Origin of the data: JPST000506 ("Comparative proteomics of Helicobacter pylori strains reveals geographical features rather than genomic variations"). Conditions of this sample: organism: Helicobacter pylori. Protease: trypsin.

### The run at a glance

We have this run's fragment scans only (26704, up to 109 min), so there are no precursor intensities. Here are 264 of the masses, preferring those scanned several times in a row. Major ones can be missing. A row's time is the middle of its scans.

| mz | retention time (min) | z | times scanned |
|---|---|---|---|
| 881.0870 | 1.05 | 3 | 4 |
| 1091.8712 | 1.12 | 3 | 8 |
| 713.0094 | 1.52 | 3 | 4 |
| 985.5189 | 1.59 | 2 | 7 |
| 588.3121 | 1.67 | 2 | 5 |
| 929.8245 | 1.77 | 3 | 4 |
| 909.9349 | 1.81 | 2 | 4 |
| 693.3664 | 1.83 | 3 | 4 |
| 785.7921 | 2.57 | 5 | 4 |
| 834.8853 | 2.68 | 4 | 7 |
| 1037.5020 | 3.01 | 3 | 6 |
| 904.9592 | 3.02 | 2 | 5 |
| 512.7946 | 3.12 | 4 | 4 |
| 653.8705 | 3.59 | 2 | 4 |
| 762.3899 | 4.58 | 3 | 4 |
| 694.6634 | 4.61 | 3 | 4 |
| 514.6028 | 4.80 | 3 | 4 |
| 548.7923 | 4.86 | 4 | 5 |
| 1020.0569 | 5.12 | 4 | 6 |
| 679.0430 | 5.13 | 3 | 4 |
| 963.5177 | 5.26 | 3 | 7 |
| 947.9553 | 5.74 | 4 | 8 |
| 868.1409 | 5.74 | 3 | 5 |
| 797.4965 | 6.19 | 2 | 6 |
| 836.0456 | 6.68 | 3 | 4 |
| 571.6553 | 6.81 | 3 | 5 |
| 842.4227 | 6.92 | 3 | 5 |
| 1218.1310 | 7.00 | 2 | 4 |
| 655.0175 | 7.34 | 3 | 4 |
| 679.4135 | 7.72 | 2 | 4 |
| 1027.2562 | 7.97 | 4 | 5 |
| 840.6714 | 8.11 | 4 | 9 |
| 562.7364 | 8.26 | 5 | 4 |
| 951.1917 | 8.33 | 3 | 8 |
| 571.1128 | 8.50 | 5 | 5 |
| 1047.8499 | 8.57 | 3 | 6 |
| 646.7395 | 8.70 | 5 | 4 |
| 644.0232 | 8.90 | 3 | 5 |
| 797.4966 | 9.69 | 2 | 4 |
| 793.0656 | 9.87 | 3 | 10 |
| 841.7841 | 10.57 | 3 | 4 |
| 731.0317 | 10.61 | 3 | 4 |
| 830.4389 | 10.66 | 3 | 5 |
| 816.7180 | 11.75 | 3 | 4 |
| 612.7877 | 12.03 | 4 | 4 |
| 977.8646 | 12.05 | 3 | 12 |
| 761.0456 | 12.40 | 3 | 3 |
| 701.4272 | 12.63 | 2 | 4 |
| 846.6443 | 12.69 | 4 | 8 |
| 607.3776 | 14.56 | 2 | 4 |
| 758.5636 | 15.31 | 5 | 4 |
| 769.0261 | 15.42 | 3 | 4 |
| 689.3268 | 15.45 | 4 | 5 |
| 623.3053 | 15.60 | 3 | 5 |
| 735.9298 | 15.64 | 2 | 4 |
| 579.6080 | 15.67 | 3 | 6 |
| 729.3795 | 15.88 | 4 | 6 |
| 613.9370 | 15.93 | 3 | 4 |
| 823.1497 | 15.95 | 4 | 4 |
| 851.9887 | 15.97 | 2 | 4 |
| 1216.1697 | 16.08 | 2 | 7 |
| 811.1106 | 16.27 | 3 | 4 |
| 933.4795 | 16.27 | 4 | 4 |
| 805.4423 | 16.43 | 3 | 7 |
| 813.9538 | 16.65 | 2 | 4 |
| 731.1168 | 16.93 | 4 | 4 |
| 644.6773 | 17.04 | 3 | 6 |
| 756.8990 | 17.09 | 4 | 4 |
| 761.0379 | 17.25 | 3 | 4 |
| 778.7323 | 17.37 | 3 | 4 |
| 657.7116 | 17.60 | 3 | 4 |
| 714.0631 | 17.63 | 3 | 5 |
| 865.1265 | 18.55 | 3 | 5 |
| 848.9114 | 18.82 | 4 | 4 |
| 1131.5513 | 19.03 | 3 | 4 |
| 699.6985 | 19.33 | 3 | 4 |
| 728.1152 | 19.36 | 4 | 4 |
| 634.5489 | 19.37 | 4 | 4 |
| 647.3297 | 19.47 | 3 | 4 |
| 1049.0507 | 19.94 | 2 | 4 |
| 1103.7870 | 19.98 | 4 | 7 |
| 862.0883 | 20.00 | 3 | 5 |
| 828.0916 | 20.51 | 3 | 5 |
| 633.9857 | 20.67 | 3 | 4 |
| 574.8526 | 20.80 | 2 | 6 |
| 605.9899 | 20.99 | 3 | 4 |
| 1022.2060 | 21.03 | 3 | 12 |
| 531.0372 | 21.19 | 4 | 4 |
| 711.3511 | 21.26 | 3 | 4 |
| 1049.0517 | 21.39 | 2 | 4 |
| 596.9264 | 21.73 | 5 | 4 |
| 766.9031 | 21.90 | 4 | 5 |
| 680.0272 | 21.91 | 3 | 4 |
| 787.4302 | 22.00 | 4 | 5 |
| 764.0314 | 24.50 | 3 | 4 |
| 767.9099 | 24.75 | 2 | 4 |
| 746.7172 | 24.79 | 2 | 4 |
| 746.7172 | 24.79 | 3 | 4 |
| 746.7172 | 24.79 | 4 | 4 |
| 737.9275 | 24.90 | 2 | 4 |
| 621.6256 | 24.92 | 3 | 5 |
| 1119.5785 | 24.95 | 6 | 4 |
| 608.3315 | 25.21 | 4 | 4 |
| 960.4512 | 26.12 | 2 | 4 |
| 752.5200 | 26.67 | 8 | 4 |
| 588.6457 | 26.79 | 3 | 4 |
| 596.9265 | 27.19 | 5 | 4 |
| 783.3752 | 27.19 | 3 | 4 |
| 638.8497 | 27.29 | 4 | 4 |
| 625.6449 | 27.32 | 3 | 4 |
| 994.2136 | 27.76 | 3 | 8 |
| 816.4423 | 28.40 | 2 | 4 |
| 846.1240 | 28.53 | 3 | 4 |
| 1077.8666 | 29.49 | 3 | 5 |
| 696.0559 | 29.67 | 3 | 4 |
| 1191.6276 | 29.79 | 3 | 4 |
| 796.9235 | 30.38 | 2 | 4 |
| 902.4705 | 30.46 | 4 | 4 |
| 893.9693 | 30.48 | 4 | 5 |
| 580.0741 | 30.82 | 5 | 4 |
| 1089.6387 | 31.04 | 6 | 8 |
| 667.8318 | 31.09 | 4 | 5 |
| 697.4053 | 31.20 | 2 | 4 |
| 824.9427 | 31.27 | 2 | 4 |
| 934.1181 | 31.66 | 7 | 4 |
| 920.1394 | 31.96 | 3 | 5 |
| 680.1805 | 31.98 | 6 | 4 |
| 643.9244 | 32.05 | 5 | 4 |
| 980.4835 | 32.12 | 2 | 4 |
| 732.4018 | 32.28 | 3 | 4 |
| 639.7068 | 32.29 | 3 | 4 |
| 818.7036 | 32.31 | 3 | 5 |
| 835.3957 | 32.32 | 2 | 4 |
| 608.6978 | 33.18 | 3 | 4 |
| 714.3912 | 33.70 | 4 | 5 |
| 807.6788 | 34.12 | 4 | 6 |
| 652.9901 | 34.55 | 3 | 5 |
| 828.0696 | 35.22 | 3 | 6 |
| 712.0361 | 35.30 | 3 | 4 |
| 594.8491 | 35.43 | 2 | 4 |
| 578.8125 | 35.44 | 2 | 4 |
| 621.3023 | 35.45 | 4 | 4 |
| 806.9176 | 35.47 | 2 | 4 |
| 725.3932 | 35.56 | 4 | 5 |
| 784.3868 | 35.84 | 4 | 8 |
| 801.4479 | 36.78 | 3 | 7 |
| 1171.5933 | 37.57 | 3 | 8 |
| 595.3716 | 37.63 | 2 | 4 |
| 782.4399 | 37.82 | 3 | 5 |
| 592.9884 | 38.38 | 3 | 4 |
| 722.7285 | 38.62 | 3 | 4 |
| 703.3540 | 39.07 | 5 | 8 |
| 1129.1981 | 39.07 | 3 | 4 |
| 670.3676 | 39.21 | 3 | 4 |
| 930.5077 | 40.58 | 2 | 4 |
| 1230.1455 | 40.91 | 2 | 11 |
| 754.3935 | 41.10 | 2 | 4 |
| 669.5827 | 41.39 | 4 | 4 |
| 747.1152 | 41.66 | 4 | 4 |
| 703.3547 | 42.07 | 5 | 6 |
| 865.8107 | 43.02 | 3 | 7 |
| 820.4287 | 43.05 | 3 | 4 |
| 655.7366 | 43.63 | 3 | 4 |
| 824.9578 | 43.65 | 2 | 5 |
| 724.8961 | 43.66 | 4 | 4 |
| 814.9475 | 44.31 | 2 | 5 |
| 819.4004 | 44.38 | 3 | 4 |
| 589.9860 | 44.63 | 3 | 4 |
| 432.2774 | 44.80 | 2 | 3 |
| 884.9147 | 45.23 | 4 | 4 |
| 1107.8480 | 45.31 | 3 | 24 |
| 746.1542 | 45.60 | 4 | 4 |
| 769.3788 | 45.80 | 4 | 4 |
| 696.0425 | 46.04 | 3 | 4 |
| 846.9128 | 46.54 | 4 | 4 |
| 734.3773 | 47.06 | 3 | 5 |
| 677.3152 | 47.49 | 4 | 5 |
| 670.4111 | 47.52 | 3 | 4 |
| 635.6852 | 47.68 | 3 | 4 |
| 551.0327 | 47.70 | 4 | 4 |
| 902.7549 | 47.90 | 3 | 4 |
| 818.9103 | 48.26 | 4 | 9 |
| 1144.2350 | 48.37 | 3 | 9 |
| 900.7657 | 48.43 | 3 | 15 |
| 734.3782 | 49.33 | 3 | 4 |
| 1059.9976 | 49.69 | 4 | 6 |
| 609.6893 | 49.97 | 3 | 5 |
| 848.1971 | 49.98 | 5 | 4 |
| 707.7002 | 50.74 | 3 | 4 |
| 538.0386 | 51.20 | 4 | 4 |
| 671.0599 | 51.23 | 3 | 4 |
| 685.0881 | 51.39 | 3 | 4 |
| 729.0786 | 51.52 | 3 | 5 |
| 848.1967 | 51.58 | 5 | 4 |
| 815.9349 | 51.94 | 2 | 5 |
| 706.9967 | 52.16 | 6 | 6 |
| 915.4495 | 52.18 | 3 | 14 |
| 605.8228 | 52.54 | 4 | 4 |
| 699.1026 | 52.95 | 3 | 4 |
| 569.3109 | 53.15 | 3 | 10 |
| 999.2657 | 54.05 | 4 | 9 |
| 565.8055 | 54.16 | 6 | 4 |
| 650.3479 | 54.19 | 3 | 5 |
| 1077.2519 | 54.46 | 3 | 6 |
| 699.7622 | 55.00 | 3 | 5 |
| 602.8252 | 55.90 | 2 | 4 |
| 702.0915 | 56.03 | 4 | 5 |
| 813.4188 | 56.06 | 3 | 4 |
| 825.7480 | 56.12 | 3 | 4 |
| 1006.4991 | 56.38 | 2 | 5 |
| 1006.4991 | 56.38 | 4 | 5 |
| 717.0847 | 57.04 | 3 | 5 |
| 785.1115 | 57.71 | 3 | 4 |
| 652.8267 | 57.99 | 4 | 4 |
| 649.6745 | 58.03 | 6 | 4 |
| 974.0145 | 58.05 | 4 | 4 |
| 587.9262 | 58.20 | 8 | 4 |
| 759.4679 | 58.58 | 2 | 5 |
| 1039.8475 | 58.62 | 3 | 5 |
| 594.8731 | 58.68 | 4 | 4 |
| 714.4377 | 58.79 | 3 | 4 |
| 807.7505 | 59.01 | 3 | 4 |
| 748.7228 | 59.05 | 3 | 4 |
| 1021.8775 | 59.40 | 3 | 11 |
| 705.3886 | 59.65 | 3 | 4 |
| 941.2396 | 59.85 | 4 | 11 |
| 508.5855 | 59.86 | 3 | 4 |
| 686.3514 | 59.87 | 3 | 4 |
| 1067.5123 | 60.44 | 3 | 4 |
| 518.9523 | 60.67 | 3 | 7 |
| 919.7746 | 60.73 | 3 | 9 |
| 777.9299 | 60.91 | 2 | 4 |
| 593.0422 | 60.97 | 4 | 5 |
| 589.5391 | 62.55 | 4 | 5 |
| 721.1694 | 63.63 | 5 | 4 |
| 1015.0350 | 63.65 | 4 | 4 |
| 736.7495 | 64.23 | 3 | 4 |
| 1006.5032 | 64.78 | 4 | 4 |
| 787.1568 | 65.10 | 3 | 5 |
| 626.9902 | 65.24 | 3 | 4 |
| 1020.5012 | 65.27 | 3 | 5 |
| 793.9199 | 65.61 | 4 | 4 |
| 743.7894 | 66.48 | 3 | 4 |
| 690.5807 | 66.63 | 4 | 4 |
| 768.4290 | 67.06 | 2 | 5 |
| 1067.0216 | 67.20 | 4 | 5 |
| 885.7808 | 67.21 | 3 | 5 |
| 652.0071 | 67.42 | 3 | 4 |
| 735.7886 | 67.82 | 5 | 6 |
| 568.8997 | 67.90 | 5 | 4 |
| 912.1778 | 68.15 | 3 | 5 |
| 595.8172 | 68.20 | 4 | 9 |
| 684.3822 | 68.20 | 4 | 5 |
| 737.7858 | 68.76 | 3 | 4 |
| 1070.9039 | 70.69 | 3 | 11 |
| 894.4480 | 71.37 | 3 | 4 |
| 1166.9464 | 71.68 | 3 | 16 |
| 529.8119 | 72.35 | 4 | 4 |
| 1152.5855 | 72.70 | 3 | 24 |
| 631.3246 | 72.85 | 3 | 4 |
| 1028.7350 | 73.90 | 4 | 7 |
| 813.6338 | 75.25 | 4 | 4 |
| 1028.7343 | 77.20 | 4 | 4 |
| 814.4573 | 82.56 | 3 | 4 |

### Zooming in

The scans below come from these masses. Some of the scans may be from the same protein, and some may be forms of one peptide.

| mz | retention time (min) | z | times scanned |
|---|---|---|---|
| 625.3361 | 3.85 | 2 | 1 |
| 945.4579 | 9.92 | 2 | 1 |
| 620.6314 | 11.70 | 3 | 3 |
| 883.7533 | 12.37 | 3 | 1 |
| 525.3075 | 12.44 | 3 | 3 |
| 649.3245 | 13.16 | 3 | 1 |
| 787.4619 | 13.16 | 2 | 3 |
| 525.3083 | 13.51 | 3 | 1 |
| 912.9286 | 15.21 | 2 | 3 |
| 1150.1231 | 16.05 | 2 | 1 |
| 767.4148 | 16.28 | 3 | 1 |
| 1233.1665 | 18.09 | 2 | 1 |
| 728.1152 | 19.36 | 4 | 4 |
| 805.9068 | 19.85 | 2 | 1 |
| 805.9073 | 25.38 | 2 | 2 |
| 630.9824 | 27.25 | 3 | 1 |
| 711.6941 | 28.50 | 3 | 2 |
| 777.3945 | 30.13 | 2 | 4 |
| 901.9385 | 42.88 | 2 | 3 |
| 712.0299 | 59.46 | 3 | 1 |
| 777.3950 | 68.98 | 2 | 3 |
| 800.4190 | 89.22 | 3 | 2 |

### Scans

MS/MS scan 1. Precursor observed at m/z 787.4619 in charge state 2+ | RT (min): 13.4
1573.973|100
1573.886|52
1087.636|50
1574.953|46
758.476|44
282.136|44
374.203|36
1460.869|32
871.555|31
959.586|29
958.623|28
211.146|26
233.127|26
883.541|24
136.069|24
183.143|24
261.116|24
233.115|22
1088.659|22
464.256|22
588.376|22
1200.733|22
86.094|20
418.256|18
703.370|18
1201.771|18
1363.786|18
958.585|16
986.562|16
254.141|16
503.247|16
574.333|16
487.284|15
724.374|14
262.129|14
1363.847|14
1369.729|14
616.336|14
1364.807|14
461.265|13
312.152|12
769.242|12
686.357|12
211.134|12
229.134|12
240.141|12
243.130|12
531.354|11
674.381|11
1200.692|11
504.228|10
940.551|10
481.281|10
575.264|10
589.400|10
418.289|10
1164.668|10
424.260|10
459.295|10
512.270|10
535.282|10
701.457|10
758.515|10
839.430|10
Hits:
- LPYLESLGLGLSALK (confidence 0.99)
Source protein: Phosphopentomutase (deoB, A0AAW9KTJ7)
Marked peaks: y11 at 1087.636, y8 at 758.476, b3 at 374.203, y14 at 1460.869, y9 at 871.555, b2 at 211.146, a2 at 183.143, y6 at 588.376, y12 at 1200.733, imm(L/I) at 86.094, y4 at 418.256, b6 at 703.370, y13 at 1363.786, y10 at 958.585, b9 at 986.562, int PYLE at 503.247, b4 at 487.284, b5 at 616.336, y13 iso1 at 1364.807, y5 at 531.354, a4 at 459.295, y7 at 701.457

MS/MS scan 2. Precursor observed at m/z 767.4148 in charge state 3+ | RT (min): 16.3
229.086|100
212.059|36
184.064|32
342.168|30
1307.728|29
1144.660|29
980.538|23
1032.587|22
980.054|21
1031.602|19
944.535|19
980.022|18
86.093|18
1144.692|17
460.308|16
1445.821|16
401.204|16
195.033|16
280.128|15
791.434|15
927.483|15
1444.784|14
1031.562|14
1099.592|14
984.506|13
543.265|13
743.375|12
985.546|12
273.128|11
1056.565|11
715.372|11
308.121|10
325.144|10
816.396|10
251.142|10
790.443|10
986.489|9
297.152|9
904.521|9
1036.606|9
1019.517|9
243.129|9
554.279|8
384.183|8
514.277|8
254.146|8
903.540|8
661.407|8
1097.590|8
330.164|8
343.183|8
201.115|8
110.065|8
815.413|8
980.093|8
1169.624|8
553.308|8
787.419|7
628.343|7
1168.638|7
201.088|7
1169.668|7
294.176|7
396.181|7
Hits:
- NN(+0.98)IASLELHYLGAIENSSLLK (confidence 0.15)
- NNIASLELHYLGAIENSSLLK as its M+1 isotope (confidence 0.10)
- N(+0.98)NIASLELHYLGAIENSSLLK (confidence 0.05)
Source protein: Flagellum site-determining protein YlxH (ylxH, O25678), if the peptide is right
Marked peaks (first sequence): b2-H2O at 212.059, y12 at 1307.728, y11 at 1144.660, y4 at 460.308, int ASLE at 401.204, y13 at 1444.784, y10 at 1031.562, int ELHY at 543.265, b7 at 743.375, a7 at 715.372, b3-H2O at 325.144, y7 at 790.443, y8 at 903.540, y6 at 661.407, int SLE at 330.164, b4-H2O at 396.181

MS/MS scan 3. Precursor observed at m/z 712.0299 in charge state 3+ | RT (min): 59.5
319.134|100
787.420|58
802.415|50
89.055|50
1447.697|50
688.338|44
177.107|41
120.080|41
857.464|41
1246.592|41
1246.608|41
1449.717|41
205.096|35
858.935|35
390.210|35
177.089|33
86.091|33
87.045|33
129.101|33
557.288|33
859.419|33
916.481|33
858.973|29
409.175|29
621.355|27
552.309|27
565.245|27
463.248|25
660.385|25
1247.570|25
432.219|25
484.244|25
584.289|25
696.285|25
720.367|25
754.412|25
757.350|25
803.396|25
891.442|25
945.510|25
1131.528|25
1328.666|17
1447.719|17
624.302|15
Hits:
- GFNVIGVSIDSEQ(+0.98)VHFAWK (confidence 0.90)
Source protein: Alkyl hydroperoxide reductase C (ahpC, P21762)
Marked peaks: b3 at 319.134, y6 at 787.420, y14++ at 802.415, y12 at 1447.697, y5 at 688.338, a2 at 177.107, imm(F) at 120.080, b2 at 205.096, y15++ at 858.935, y1-H2O at 129.101, y7 at 916.481, y10 at 1247.570, y10++ at 624.302

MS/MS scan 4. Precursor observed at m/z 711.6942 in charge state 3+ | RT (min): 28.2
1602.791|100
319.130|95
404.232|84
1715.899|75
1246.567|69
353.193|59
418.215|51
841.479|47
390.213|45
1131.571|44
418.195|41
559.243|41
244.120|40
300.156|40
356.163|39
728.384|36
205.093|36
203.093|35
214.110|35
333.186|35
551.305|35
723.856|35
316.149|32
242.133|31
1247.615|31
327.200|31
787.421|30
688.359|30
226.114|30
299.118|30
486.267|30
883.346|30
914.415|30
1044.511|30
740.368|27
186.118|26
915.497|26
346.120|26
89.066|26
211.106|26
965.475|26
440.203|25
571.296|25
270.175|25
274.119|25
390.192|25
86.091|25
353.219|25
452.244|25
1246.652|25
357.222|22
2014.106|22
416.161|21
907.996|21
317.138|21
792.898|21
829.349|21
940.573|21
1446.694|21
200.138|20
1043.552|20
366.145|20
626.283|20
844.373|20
Relative to scan 3, the neutral mass is about 1.01 Da lighter. Shared peaks include that scan's b2, b3 and y6. Shifted by that mass: that scan's y10 to 1246.567, y12 to 1446.694.
Hits:
- GFNVIGVSIDSEQVHFAWK (confidence 0.99)
Source protein: Alkyl hydroperoxide reductase C (ahpC, P21762)
Marked peaks: y14 at 1602.791, b3 at 319.130, y3 at 404.232, y15 at 1715.899, y10 at 1246.567, b4 at 418.215, a4 at 390.213, y9 at 1131.571, b2 at 205.093, y2 at 333.186, y4 at 551.305, y12++ at 723.856, int SID at 316.149, int NVI at 327.200, y6 at 787.421, y5 at 688.359, y8 at 1044.511, y7 at 915.497, b6-NH3 at 571.296, y16++ at 907.996, y14-H2O++ at 792.898, y12 at 1446.694

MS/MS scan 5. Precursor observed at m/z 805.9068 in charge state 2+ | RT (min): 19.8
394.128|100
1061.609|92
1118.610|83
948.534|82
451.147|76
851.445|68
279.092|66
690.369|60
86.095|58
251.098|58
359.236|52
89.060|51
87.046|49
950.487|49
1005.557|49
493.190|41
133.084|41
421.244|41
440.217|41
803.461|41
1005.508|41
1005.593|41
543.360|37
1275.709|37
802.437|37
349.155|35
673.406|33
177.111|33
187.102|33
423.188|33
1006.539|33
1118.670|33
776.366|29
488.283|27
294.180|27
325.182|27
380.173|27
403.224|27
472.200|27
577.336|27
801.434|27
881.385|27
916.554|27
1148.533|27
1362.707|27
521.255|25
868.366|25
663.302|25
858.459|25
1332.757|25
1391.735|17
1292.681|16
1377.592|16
Hits:
- DYDVLFE(+57.02)EAIALR (confidence 0.35)
- DYDVLFEE(+57.02)AIALR (confidence 0.35)
Source protein: Alkyl hydroperoxide reductase C (ahpC, P21762), if the peptide is right
Marked peaks (first sequence): b3 at 394.128, y9 at 1118.610, b2 at 279.092, imm(L/I) at 86.095, a2 at 251.098, y3 at 359.236, y8 at 1005.557, b4 at 493.190, y5 at 543.360, y7 at 858.459, y11 at 1332.757

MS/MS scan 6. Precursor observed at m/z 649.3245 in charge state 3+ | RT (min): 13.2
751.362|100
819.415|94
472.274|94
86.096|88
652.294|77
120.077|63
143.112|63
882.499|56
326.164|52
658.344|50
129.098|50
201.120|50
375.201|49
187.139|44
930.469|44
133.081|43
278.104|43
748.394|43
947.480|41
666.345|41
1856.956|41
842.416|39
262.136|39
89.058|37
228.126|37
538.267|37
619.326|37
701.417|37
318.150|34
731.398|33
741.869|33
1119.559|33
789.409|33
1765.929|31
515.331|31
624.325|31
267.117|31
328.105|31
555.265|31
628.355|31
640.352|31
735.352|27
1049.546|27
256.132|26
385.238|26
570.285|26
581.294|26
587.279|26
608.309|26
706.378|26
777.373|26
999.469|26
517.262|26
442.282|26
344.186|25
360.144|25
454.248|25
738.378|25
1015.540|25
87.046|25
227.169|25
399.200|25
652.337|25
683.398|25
Hits:
- (+57.02)-LGFYNVFTQAEFPLDK (confidence 0.75)
Source protein: Uncharacterized protein (B0X41_07030, A0A2A6V9Y7), if the peptide is right
Marked peaks: b6 at 751.362, y7 at 819.415, y4 at 472.274, imm(L/I) at 86.096, b5 at 652.294, imm(F) at 120.077, a1 at 143.112, int PLD at 326.164, y1-H2O at 129.098, b3 at 375.201, y8-NH3 at 930.469, y6 at 748.394, y8 at 947.480, y2 at 262.136, b2 at 228.126, b4 at 538.267, y5 at 619.326, y13-H2O++ at 777.373, b8 at 999.469, y4-H2O at 454.248

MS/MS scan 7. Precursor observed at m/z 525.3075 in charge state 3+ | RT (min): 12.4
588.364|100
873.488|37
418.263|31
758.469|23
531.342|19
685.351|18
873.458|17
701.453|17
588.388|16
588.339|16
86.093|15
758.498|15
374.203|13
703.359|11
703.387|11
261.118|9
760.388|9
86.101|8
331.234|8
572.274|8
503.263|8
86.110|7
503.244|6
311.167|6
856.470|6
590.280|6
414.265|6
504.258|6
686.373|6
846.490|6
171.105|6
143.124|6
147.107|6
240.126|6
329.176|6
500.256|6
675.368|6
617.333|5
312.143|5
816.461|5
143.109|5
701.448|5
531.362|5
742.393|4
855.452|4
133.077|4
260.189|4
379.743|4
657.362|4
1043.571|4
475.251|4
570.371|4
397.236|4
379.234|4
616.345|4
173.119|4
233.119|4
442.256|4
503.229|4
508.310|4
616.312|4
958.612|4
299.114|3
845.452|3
The same neutral mass as scan 1, in a different charge state. Shared peaks include scan 1's b3, b5, b6, y4, y5, y6, y7 and y8.
Hits:
- LPYLESLGLGLSALK (confidence 0.99)
Source protein: Phosphopentomutase (deoB, A0AAW9KTJ7)
Marked peaks: y6 at 588.364, y4 at 418.263, y8 at 758.469, y5 at 531.342, b6-H2O at 685.351, b8 at 873.458, y7 at 701.453, a5 at 588.339, a1 at 86.093, b3 at 374.203, b6 at 703.359, int PY at 261.118, y3 at 331.234, int PYLE at 503.244, int PYLES at 590.280, y1 at 147.107, int GLSA at 329.176, a6 at 675.368, b7 at 816.461, b8-H2O at 855.452, y2 at 260.189, y8++ at 379.743, b10 at 1043.571, y6-H2O at 570.371, b5 at 616.345, y10 at 958.612

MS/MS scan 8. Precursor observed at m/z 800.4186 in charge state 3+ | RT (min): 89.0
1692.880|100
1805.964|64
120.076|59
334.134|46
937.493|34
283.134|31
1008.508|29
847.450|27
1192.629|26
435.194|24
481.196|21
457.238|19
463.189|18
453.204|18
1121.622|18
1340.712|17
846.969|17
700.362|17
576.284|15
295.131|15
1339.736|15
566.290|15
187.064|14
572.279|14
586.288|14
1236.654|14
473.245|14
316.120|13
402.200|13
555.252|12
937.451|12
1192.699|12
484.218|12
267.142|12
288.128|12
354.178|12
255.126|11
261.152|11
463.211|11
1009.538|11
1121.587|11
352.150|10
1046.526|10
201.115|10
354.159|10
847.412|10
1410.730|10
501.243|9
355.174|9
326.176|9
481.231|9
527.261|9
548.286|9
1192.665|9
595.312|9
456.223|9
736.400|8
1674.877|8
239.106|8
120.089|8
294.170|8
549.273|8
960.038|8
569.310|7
Hits:
- EGFFILPANAFALAHTIEYFK (confidence 0.99)
Source protein: dCTP deaminase (dcd, Q9ZKD0)
Marked peaks: y15 at 1692.880, y16 at 1805.964, b3 at 334.134, y7 at 937.493, int PAN at 283.134, y8 at 1008.508, y10 at 1192.629, b4 at 481.196, y3 at 457.238, b4-H2O at 463.189, a4 at 453.204, y15++ at 846.969, b5-H2O at 576.284, y11 at 1339.736, b2 at 187.064, int PANAFA at 572.279, y4 at 586.288, b3-H2O at 316.120, int PANA at 354.178, y9 at 1121.587, y12 at 1410.730, int PANAF at 501.243, int HTIE at 481.231, y15-H2O at 1674.877, y2 at 294.170, y17++ at 960.038

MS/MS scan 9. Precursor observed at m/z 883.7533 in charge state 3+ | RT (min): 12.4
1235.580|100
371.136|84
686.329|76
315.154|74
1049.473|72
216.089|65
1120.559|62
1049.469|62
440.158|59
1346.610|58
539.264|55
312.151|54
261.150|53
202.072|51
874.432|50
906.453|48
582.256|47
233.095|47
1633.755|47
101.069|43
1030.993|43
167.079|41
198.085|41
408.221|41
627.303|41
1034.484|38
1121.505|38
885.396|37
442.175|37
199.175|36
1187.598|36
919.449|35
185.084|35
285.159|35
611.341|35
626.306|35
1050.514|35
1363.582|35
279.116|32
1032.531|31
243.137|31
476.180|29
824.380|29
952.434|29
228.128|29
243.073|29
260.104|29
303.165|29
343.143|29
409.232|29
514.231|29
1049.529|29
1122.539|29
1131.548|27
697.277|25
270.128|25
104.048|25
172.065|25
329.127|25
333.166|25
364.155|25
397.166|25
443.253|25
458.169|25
Hits:
- EMQSLSNILNGVQDAPEHFMFNK (confidence 0.99)
Source protein: Biopolymer transporter (exbB2, A0A1A9H7V2)
Marked peaks: y10 at 1235.580, b3-H2O at 371.136, y5 at 686.329, y8 at 1049.473, y9 at 1120.559, y11-NH3 at 1346.610, y4 at 539.264, y2 at 261.150, a2 at 233.095, y14 at 1633.755, imm(Q) at 101.069, y18++ at 1030.993, y3 at 408.221, b20++ at 1121.505, b8-H2O at 885.396, b11 at 1187.598, int LNG at 285.159, y11 at 1363.582, int FM at 279.116, b4 at 476.180, y7 at 952.434, b2-H2O at 243.073, int MQ at 260.104, y20-NH3++ at 1122.539, y4++ at 270.128, int PEH at 364.155, b4-H2O at 458.169

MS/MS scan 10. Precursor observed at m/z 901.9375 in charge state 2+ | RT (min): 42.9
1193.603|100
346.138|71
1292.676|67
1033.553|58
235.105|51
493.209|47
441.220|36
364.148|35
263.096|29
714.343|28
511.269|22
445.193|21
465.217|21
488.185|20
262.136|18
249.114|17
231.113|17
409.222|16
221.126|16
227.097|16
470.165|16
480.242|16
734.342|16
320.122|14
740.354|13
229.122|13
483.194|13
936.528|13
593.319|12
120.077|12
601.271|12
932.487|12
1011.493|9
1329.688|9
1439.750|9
Hits:
- DFTFVC(+57.02)PTEIIAFDK (confidence 0.99)
Source protein: Alkyl hydroperoxide reductase C (ahpC, P21762)
Marked peaks: y10 at 1193.603, b3-H2O at 346.138, y11 at 1292.676, y9 at 1033.553, a2 at 235.105, b4-H2O at 493.209, b3 at 364.148, b2 at 263.096, int C(+57.02)PTE at 488.185, y2 at 262.136, y3 at 409.222, y4 at 480.242, y8 at 936.528, y5 at 593.319, y12 at 1439.750

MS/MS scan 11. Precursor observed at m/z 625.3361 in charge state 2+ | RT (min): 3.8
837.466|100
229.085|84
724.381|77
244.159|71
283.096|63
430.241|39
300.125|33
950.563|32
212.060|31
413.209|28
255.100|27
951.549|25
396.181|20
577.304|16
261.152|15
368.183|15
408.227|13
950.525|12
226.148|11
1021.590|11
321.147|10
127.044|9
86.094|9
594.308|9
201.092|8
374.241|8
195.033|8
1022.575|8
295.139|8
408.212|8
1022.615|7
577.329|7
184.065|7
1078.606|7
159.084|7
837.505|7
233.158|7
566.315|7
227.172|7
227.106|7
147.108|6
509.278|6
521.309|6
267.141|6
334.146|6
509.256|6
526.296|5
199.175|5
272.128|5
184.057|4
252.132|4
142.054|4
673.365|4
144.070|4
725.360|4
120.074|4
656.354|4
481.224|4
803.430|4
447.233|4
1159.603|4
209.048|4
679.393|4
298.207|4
Hits:
- (+57.02)-NGAILFFWPK (confidence 0.70)
Source protein: Alkyl hydroperoxide reductase C (ahpC, P21762), if the peptide is right
Marked peaks: y6 at 837.466, b2 at 229.085, y5 at 724.381, y2 at 244.159, b3-NH3 at 283.096, y3 at 430.241, b3 at 300.125, y7 at 950.563, b2-NH3 at 212.060, b4 at 413.209, b4-NH3 at 396.181, y4 at 577.304, int LFF at 408.227, y8 at 1021.590, imm(L/I) at 86.094, int LFFW at 594.308, a2 at 201.092, int ILF at 374.241, int FF at 295.139, y9 at 1078.606, int IL at 227.172, y1 at 147.108, b5-NH3 at 509.278, int ILFF at 521.309, b5 at 526.296, int IL-CO at 199.175, a3 at 272.128, b6 at 673.365, a1 at 144.070, b6-NH3 at 656.354, int FFW at 481.224, b7-NH3 at 803.430, int AIL at 298.207

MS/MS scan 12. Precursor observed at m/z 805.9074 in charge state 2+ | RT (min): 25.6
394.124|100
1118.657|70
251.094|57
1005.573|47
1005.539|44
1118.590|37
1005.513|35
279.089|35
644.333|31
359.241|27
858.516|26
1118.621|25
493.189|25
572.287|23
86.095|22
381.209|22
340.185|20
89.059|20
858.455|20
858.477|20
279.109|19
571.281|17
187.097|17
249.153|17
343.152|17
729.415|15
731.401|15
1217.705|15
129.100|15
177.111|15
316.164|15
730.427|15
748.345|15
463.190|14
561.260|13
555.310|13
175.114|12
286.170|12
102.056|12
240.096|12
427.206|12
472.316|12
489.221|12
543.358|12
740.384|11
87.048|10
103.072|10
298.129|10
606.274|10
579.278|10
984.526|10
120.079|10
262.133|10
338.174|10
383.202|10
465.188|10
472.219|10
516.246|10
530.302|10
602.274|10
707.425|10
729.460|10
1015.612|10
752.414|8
Hits:
- DYDVLFEE(+57.02)AIALR (confidence 0.70)
Source protein: Alkyl hydroperoxide reductase C (ahpC, P21762), if the peptide is right
Marked peaks: b3 at 394.124, a2 at 251.094, y8 at 1005.539, b2 at 279.089, y3 at 359.241, y9 at 1118.621, b4 at 493.189, imm(L/I) at 86.095, y7 at 858.477, y6 at 729.415, y10 at 1217.705, y6 iso1 at 730.427, y1 at 175.114, imm(E) at 102.056, y4 at 472.316, y5 at 543.358, b5 at 606.274, imm(F) at 120.079

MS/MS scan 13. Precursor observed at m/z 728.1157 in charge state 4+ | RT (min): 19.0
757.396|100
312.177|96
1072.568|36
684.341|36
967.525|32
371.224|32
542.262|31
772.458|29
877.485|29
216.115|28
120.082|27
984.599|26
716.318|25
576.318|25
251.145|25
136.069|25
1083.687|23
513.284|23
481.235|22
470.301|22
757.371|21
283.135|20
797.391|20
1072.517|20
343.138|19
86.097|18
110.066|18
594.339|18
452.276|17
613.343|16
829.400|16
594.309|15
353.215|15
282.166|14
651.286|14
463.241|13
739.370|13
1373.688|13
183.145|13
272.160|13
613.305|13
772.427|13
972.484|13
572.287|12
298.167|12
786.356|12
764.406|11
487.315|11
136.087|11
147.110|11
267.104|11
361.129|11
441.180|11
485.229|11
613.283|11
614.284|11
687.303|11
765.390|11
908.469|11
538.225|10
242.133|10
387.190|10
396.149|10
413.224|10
Hits:
- HLETLYPIFYTSADSVFQIAAHEEK (confidence 0.99)
Source protein: Phosphopentomutase (deoB, A0AAW9KTJ7)
Marked peaks: b6 at 757.396, y6 at 684.341, b8 at 967.525, y4 at 542.262, imm(F) at 120.082, b5-H2O at 576.318, b2 at 251.145, b4 at 481.235, y14-H2O++ at 757.371, y7 at 797.391, y9 at 1072.517, imm(L/I) at 86.097, b5 at 594.339, y8++ at 463.241, b6-H2O at 739.370, y12 at 1373.688, y1 at 147.110, int SADS at 361.129, y5 at 613.283, y8-NH3 at 908.469, y3-H2O at 387.190, int HEE at 396.149

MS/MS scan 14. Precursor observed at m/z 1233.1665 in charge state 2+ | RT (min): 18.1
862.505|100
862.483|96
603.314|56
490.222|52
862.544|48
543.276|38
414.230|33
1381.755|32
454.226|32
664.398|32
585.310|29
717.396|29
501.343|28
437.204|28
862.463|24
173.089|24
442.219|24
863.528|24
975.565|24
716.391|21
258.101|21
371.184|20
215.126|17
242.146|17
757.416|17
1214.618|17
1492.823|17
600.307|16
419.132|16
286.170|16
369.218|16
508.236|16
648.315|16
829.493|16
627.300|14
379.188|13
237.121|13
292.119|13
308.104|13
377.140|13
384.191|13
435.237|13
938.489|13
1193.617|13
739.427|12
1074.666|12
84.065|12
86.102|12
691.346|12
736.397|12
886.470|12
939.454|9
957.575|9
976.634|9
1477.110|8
Hits:
- TALQELTQAQFC(+57.02)VIPTYQLLK (confidence 0.99)
Source protein: Ribonuclease 3 (rnc, P56118)
Marked peaks: y7 at 862.505, int PTYQL at 603.314, int PTYQ at 490.222, b5 at 543.276, b4 at 414.230, y11 at 1381.755, y5 at 664.398, y4 at 501.343, b2 at 173.089, y8 at 975.565, int PTYQLL at 716.391, b7 at 757.416, b11-NH3 at 1214.618, y12-NH3 at 1492.823, b3 at 286.170, b9-H2O at 938.489, b7-H2O at 739.427, y9 at 1074.666, b9-NH3 at 939.454, y8-H2O at 957.575

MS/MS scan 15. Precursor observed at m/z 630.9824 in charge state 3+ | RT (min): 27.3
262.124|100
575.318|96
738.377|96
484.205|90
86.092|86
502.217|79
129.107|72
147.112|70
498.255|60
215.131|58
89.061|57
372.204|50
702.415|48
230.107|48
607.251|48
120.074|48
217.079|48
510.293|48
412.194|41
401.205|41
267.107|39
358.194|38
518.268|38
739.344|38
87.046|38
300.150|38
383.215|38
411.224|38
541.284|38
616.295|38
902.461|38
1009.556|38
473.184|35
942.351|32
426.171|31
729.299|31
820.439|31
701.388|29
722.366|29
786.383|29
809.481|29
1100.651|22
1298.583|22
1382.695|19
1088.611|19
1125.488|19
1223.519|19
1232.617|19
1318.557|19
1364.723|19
Hits: unidentified

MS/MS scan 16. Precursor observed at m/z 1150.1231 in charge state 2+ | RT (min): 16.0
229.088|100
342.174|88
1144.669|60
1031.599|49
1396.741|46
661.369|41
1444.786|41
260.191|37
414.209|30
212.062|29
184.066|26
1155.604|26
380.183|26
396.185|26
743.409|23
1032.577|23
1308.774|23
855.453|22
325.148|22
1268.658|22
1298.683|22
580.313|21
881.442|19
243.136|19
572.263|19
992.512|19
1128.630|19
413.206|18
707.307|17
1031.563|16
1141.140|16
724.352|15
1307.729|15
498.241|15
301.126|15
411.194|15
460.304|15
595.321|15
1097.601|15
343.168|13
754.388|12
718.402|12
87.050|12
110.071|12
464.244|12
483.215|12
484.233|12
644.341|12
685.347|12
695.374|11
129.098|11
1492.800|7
Hits:
- NNIASLELHYLGAIENSSLLK (confidence 0.99)
Source protein: Flagellum site-determining protein YlxH (ylxH, O25678)
Marked peaks: b2 at 229.088, b3 at 342.174, y11 at 1144.669, b13 at 1396.741, y6 at 661.369, y13 at 1444.786, y2 at 260.191, int LHY at 414.209, b2-NH3 at 212.062, b10 at 1155.604, b4-NH3 at 396.185, b8 at 855.453, b3-NH3 at 325.148, b11 at 1268.658, int LE at 243.136, b9 at 992.512, b4 at 413.206, y10 at 1031.563, parent-H2O++ at 1141.140, b7-H2O at 724.352, y12 at 1307.729, int HY at 301.126, y4 at 460.304, b6-H2O at 595.321, imm(H) at 110.071, b5-NH3 at 483.215, y6-NH3 at 644.341, b14-NH3 at 1492.800

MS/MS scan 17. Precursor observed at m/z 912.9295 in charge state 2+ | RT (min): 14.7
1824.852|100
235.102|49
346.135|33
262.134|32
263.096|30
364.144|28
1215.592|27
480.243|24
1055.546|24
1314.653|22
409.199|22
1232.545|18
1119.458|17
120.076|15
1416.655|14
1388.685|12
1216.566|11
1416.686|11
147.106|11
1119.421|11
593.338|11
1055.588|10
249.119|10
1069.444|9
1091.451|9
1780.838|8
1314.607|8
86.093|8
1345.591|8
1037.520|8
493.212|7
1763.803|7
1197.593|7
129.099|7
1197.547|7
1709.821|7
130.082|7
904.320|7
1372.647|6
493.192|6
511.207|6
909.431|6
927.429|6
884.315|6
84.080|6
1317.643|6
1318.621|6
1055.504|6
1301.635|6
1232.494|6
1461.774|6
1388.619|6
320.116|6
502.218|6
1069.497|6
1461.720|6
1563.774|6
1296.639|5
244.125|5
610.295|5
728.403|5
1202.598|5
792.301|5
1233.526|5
Relative to scan 10, the neutral mass is about 21.98 Da heavier. Shared peaks include scan 10's b2, b3, y2 and y4. Moved by the same mass: that scan's y9 to 1055.546, y10 to 1215.592, y11 to 1314.653, y12 to 1461.720.
Hits:
- DFTFVC(+57.02)PTEIIAFDK, carrying a sodium ion in place of a proton (+21.982 Da) at an undetermined site (confidence 0.90)
Source protein: Alkyl hydroperoxide reductase C (ahpC, P21762)
Marked peaks: parent at 1824.852, a2 at 235.102, b3-H2O at 346.135, y2 at 262.134, b2 at 263.096, b3 at 364.144, y10 at 1215.592, y4 at 480.243, y9 at 1055.546, y11 at 1314.653, y3 at 409.199, b10 at 1232.545, b9 at 1119.458, b12 at 1416.655, y5 at 593.338, a9 at 1091.451, b11 at 1345.591, y9-H2O at 1037.520, b4-H2O at 493.212, y10-H2O at 1197.547, y14 at 1709.821, y1-NH3 at 130.082, b4 at 511.207, imm(K-NH3) at 84.080, y12 at 1461.720, b13 at 1563.774, y11-H2O at 1296.639, y2-H2O at 244.125, b5 at 610.295

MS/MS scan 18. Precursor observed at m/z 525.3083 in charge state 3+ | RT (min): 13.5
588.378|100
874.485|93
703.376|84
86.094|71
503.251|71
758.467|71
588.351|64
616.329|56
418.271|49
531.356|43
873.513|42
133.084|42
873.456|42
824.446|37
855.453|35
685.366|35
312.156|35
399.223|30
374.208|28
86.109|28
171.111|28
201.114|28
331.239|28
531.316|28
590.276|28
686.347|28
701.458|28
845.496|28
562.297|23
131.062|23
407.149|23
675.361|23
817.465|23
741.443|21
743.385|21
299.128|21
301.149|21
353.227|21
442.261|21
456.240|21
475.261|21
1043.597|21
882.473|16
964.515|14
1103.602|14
The same precursor as scan 7. Shared peaks include scan 7's b3, b6, b8, y3, y4, y6, y7 and y8.
Hits:
- LPYLESLGLGLSALK (confidence 0.98)
Source protein: Phosphopentomutase (deoB, A0AAW9KTJ7)
Marked peaks: y6 at 588.378, b6 at 703.376, imm(L/I) at 86.094, int PYLE at 503.251, y8 at 758.467, a5 at 588.351, b5 at 616.329, y4 at 418.271, y5 at 531.356, b8 at 873.456, b8-H2O at 855.453, b6-H2O at 685.366, b3 at 374.208, int LG at 171.111, y3 at 331.239, y7 at 701.458, a8 at 845.496, y8-NH3 at 741.443, b10 at 1043.597

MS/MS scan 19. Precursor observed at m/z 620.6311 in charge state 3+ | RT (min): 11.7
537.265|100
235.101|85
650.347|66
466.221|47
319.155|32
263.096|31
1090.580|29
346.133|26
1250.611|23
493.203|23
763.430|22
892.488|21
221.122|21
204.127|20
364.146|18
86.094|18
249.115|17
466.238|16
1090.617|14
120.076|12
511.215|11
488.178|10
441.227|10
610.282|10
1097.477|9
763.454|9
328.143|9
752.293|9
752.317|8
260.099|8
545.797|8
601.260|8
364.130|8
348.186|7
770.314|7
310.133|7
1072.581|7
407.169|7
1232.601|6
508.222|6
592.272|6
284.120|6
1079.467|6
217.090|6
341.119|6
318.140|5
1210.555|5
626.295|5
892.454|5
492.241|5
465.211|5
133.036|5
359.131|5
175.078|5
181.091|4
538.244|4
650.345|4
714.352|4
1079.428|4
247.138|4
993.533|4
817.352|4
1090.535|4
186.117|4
Compared with scan 10, this peptide measures about 57.01 Da heavier. Recurring here: scan 10's b2 and b3. Shifted by that mass: that scan's y2 to 319.155, y3 to 466.238, y4 to 537.265, y8 to 993.533, y9 to 1090.580.
Hits:
- DFTFVC(+57.02)PTEIIAFDK(+57.02) (confidence 0.65)
- DFTFVC(+57.02)PTEIIAFD(+57.02)K (confidence 0.10)
Source protein: Alkyl hydroperoxide reductase C (ahpC, P21762), if the peptide is right
Marked peaks (first sequence): y4 at 537.265, a2 at 235.101, y5 at 650.347, y2 at 319.155, b2 at 263.096, y9 at 1090.580, b3-H2O at 346.133, y10 at 1250.611, b4-H2O at 493.203, y6 at 763.430, y7 at 892.488, y1 at 204.127, b3 at 364.146, imm(L/I) at 86.094, y3 at 466.238, b4 at 511.215, int C(+57.02)PTE at 488.178, int PTEI at 441.227, b5 at 610.282, b9 at 1097.477, int PTE at 328.143, b6-H2O at 752.317, y9++ at 545.797, int TFV at 348.186, b6 at 770.314, int PTE-H2O at 310.133, y9-H2O at 1072.581, int FVC(+57.02) at 407.169, y10-H2O at 1232.601, int TFVC(+57.02) at 508.222, b5-H2O at 592.272, b9-H2O at 1079.467, b10 at 1210.555, int C(+57.02)PT at 359.131, int FV at 247.138, y8 at 993.533

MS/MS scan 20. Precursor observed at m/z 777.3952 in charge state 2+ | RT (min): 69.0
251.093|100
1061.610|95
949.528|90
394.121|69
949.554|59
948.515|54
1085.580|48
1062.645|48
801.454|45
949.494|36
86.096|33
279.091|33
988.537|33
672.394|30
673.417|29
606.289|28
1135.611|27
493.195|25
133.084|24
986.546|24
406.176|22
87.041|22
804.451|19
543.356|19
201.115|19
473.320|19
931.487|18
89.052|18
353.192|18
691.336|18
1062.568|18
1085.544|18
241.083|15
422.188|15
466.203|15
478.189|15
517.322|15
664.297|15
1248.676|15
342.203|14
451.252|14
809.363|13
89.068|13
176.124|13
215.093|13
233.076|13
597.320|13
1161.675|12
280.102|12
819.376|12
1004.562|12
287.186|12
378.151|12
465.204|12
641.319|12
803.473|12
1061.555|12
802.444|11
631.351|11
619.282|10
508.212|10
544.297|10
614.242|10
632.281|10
Hits:
- DYDVLFEEAIALR (confidence 0.99)
Source protein: Alkyl hydroperoxide reductase C (ahpC, P21762)
Marked peaks: a2 at 251.093, y9 at 1061.610, b3 at 394.121, y8 at 948.515, y7 at 801.454, imm(L/I) at 86.096, b2 at 279.091, y6 at 672.394, b5 at 606.289, b4 at 493.195, y5 at 543.356, y8-NH3 at 931.487, y3-NH3 at 342.203, a4 at 465.204, y7 iso1 at 802.444

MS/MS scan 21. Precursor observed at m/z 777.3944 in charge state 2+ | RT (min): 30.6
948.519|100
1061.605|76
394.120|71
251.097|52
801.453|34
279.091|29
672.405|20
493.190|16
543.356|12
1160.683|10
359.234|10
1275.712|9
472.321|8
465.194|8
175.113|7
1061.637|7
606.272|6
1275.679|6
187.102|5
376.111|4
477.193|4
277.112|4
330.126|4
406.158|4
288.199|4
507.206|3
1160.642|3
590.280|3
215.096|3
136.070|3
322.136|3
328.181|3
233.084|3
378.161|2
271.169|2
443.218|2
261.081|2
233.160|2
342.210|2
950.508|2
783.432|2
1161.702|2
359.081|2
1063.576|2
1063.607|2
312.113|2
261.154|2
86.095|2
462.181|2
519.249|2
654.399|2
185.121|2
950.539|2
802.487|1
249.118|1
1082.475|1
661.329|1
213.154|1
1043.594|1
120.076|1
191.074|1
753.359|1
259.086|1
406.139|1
Same precursor as scan 20, but 38 min earlier. The peaks in common include that scan's b2, b3, b4, y5, y6, y7, y8 and y9.
Hits:
- DYDVLFEEAIALR (confidence 0.99)
Source protein: Alkyl hydroperoxide reductase C (ahpC, P21762)
Marked peaks: y8 at 948.519, y9 at 1061.605, b3 at 394.120, a2 at 251.097, y7 at 801.453, b2 at 279.091, y6 at 672.405, b4 at 493.190, y5 at 543.356, y10 at 1160.683, y3 at 359.234, y4 at 472.321, a4 at 465.194, y1 at 175.113, b5 at 606.272, y11 at 1275.679, b3-H2O at 376.111, int FEEA at 477.193, int FE at 277.112, int EEA at 330.126, int FEE at 406.158, y2 at 288.199, y6-NH3++ at 328.181, int YDV at 378.161, y2-NH3 at 271.169, b2-H2O at 261.081, int LF-CO at 233.160, y3-NH3 at 342.210, y7-H2O at 783.432, y10 iso1 at 1161.702, int EEA-H2O at 312.113, int LF at 261.154, imm(L/I) at 86.095, int LFEE at 519.249, y6-H2O at 654.399, int FE-CO at 249.118, b9 at 1082.475, int VL at 213.154, y9-H2O at 1043.594, b6 at 753.359, int EE at 259.086

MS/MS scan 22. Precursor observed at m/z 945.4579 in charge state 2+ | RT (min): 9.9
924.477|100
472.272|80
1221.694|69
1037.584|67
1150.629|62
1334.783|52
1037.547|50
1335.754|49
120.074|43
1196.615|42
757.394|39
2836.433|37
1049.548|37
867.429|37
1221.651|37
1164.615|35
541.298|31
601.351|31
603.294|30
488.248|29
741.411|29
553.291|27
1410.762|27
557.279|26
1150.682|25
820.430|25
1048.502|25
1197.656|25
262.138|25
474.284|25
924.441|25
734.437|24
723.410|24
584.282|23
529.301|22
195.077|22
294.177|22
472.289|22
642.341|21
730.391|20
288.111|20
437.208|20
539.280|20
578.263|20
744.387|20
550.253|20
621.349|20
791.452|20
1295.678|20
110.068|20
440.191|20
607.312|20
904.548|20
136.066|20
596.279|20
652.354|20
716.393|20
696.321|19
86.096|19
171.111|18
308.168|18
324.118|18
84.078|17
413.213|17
Hits:
- LGFYNVFTQ(+0.98)AEFPLDK (confidence 0.65)
Source protein: Uncharacterized protein (B0X41_07030, A0A2A6V9Y7), if the peptide is right
Marked peaks: b8-H2O at 924.477, y4 at 472.272, y10 at 1196.615, y9 at 1049.548, y5-H2O at 601.351, y2 at 262.138, y6-H2O at 730.391, b5-NH3 at 578.263, y11 at 1295.678, y12-H2O++ at 696.321, imm(L/I) at 86.096, b2 at 171.111

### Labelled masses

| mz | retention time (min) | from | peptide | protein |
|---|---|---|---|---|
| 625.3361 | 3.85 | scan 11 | (+57.02)-NGAILFFWPK (uncertain) | ahpC, if the peptide is right |
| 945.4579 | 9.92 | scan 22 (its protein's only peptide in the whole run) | LGFYNVFTQ(+0.98)AEFPLDK (uncertain) | Uncharacterized protein (A0A2A6V9Y7), if the peptide is right (rests on one peptide) |
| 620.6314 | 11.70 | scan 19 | DFTFVC(+57.02)PTEIIAFDK(+57.02) (uncertain) | ahpC, if the peptide is right |
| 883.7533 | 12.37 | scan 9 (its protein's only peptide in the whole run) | EMQSLSNILNGVQDAPEHFMFNK | exbB2 (rests on one peptide) |
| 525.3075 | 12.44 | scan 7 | LPYLESLGLGLSALK | deoB |
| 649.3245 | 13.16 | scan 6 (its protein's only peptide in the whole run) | (+57.02)-LGFYNVFTQAEFPLDK (uncertain) | Uncharacterized protein (A0A2A6V9Y7), if the peptide is right (rests on one peptide) |
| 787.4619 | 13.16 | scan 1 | LPYLESLGLGLSALK | deoB |
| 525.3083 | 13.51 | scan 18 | LPYLESLGLGLSALK | deoB |
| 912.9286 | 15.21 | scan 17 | DFTFVC(+57.02)PTEIIAFDK, carrying a sodium ion in place of a proton (+21.982 Da) at an undetermined site | ahpC |
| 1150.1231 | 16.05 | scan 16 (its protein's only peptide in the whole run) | NNIASLELHYLGAIENSSLLK | ylxH (rests on one peptide) |
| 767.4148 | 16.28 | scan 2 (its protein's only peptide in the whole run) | NN(+0.98)IASLELHYLGAIENSSLLK (only a guess) | ylxH, if the peptide is right (rests on one peptide) |
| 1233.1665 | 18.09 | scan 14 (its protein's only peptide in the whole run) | TALQELTQAQFC(+57.02)VIPTYQLLK | rnc (rests on one peptide) |
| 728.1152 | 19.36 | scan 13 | HLETLYPIFYTSADSVFQIAAHEEK | deoB |
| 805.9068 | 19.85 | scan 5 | DYDVLFE(+57.02)EAIALR (only a guess) | ahpC, if the peptide is right |
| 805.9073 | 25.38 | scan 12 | DYDVLFEE(+57.02)AIALR (uncertain) | ahpC, if the peptide is right |
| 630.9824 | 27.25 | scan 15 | unassigned | - |
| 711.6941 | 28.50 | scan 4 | GFNVIGVSIDSEQVHFAWK | ahpC |
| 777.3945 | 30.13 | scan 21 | DYDVLFEEAIALR | ahpC |
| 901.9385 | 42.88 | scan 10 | DFTFVC(+57.02)PTEIIAFDK | ahpC |
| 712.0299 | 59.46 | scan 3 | GFNVIGVSIDSEQ(+0.98)VHFAWK | ahpC |
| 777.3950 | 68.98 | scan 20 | DYDVLFEEAIALR | ahpC |
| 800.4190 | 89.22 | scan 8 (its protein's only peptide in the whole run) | EGFFILPANAFALAHTIEYFK | dcd (rests on one peptide) |

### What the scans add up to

- Scans 1, 7, 13 and 18: 2 peptides of Phosphopentomutase (deoB, A0AAW9KTJ7). These scans cover residues 55-69 and 162-186 of its 413 residues.
- Scans 3, 4, 10, 17, 20 and 21: 3 peptides of Alkyl hydroperoxide reductase C (ahpC, P21762). These scans cover residues 44-58, 67-85 and 112-124 of its 198 residues. Scans 5, 11, 12 and 19 may belong here too.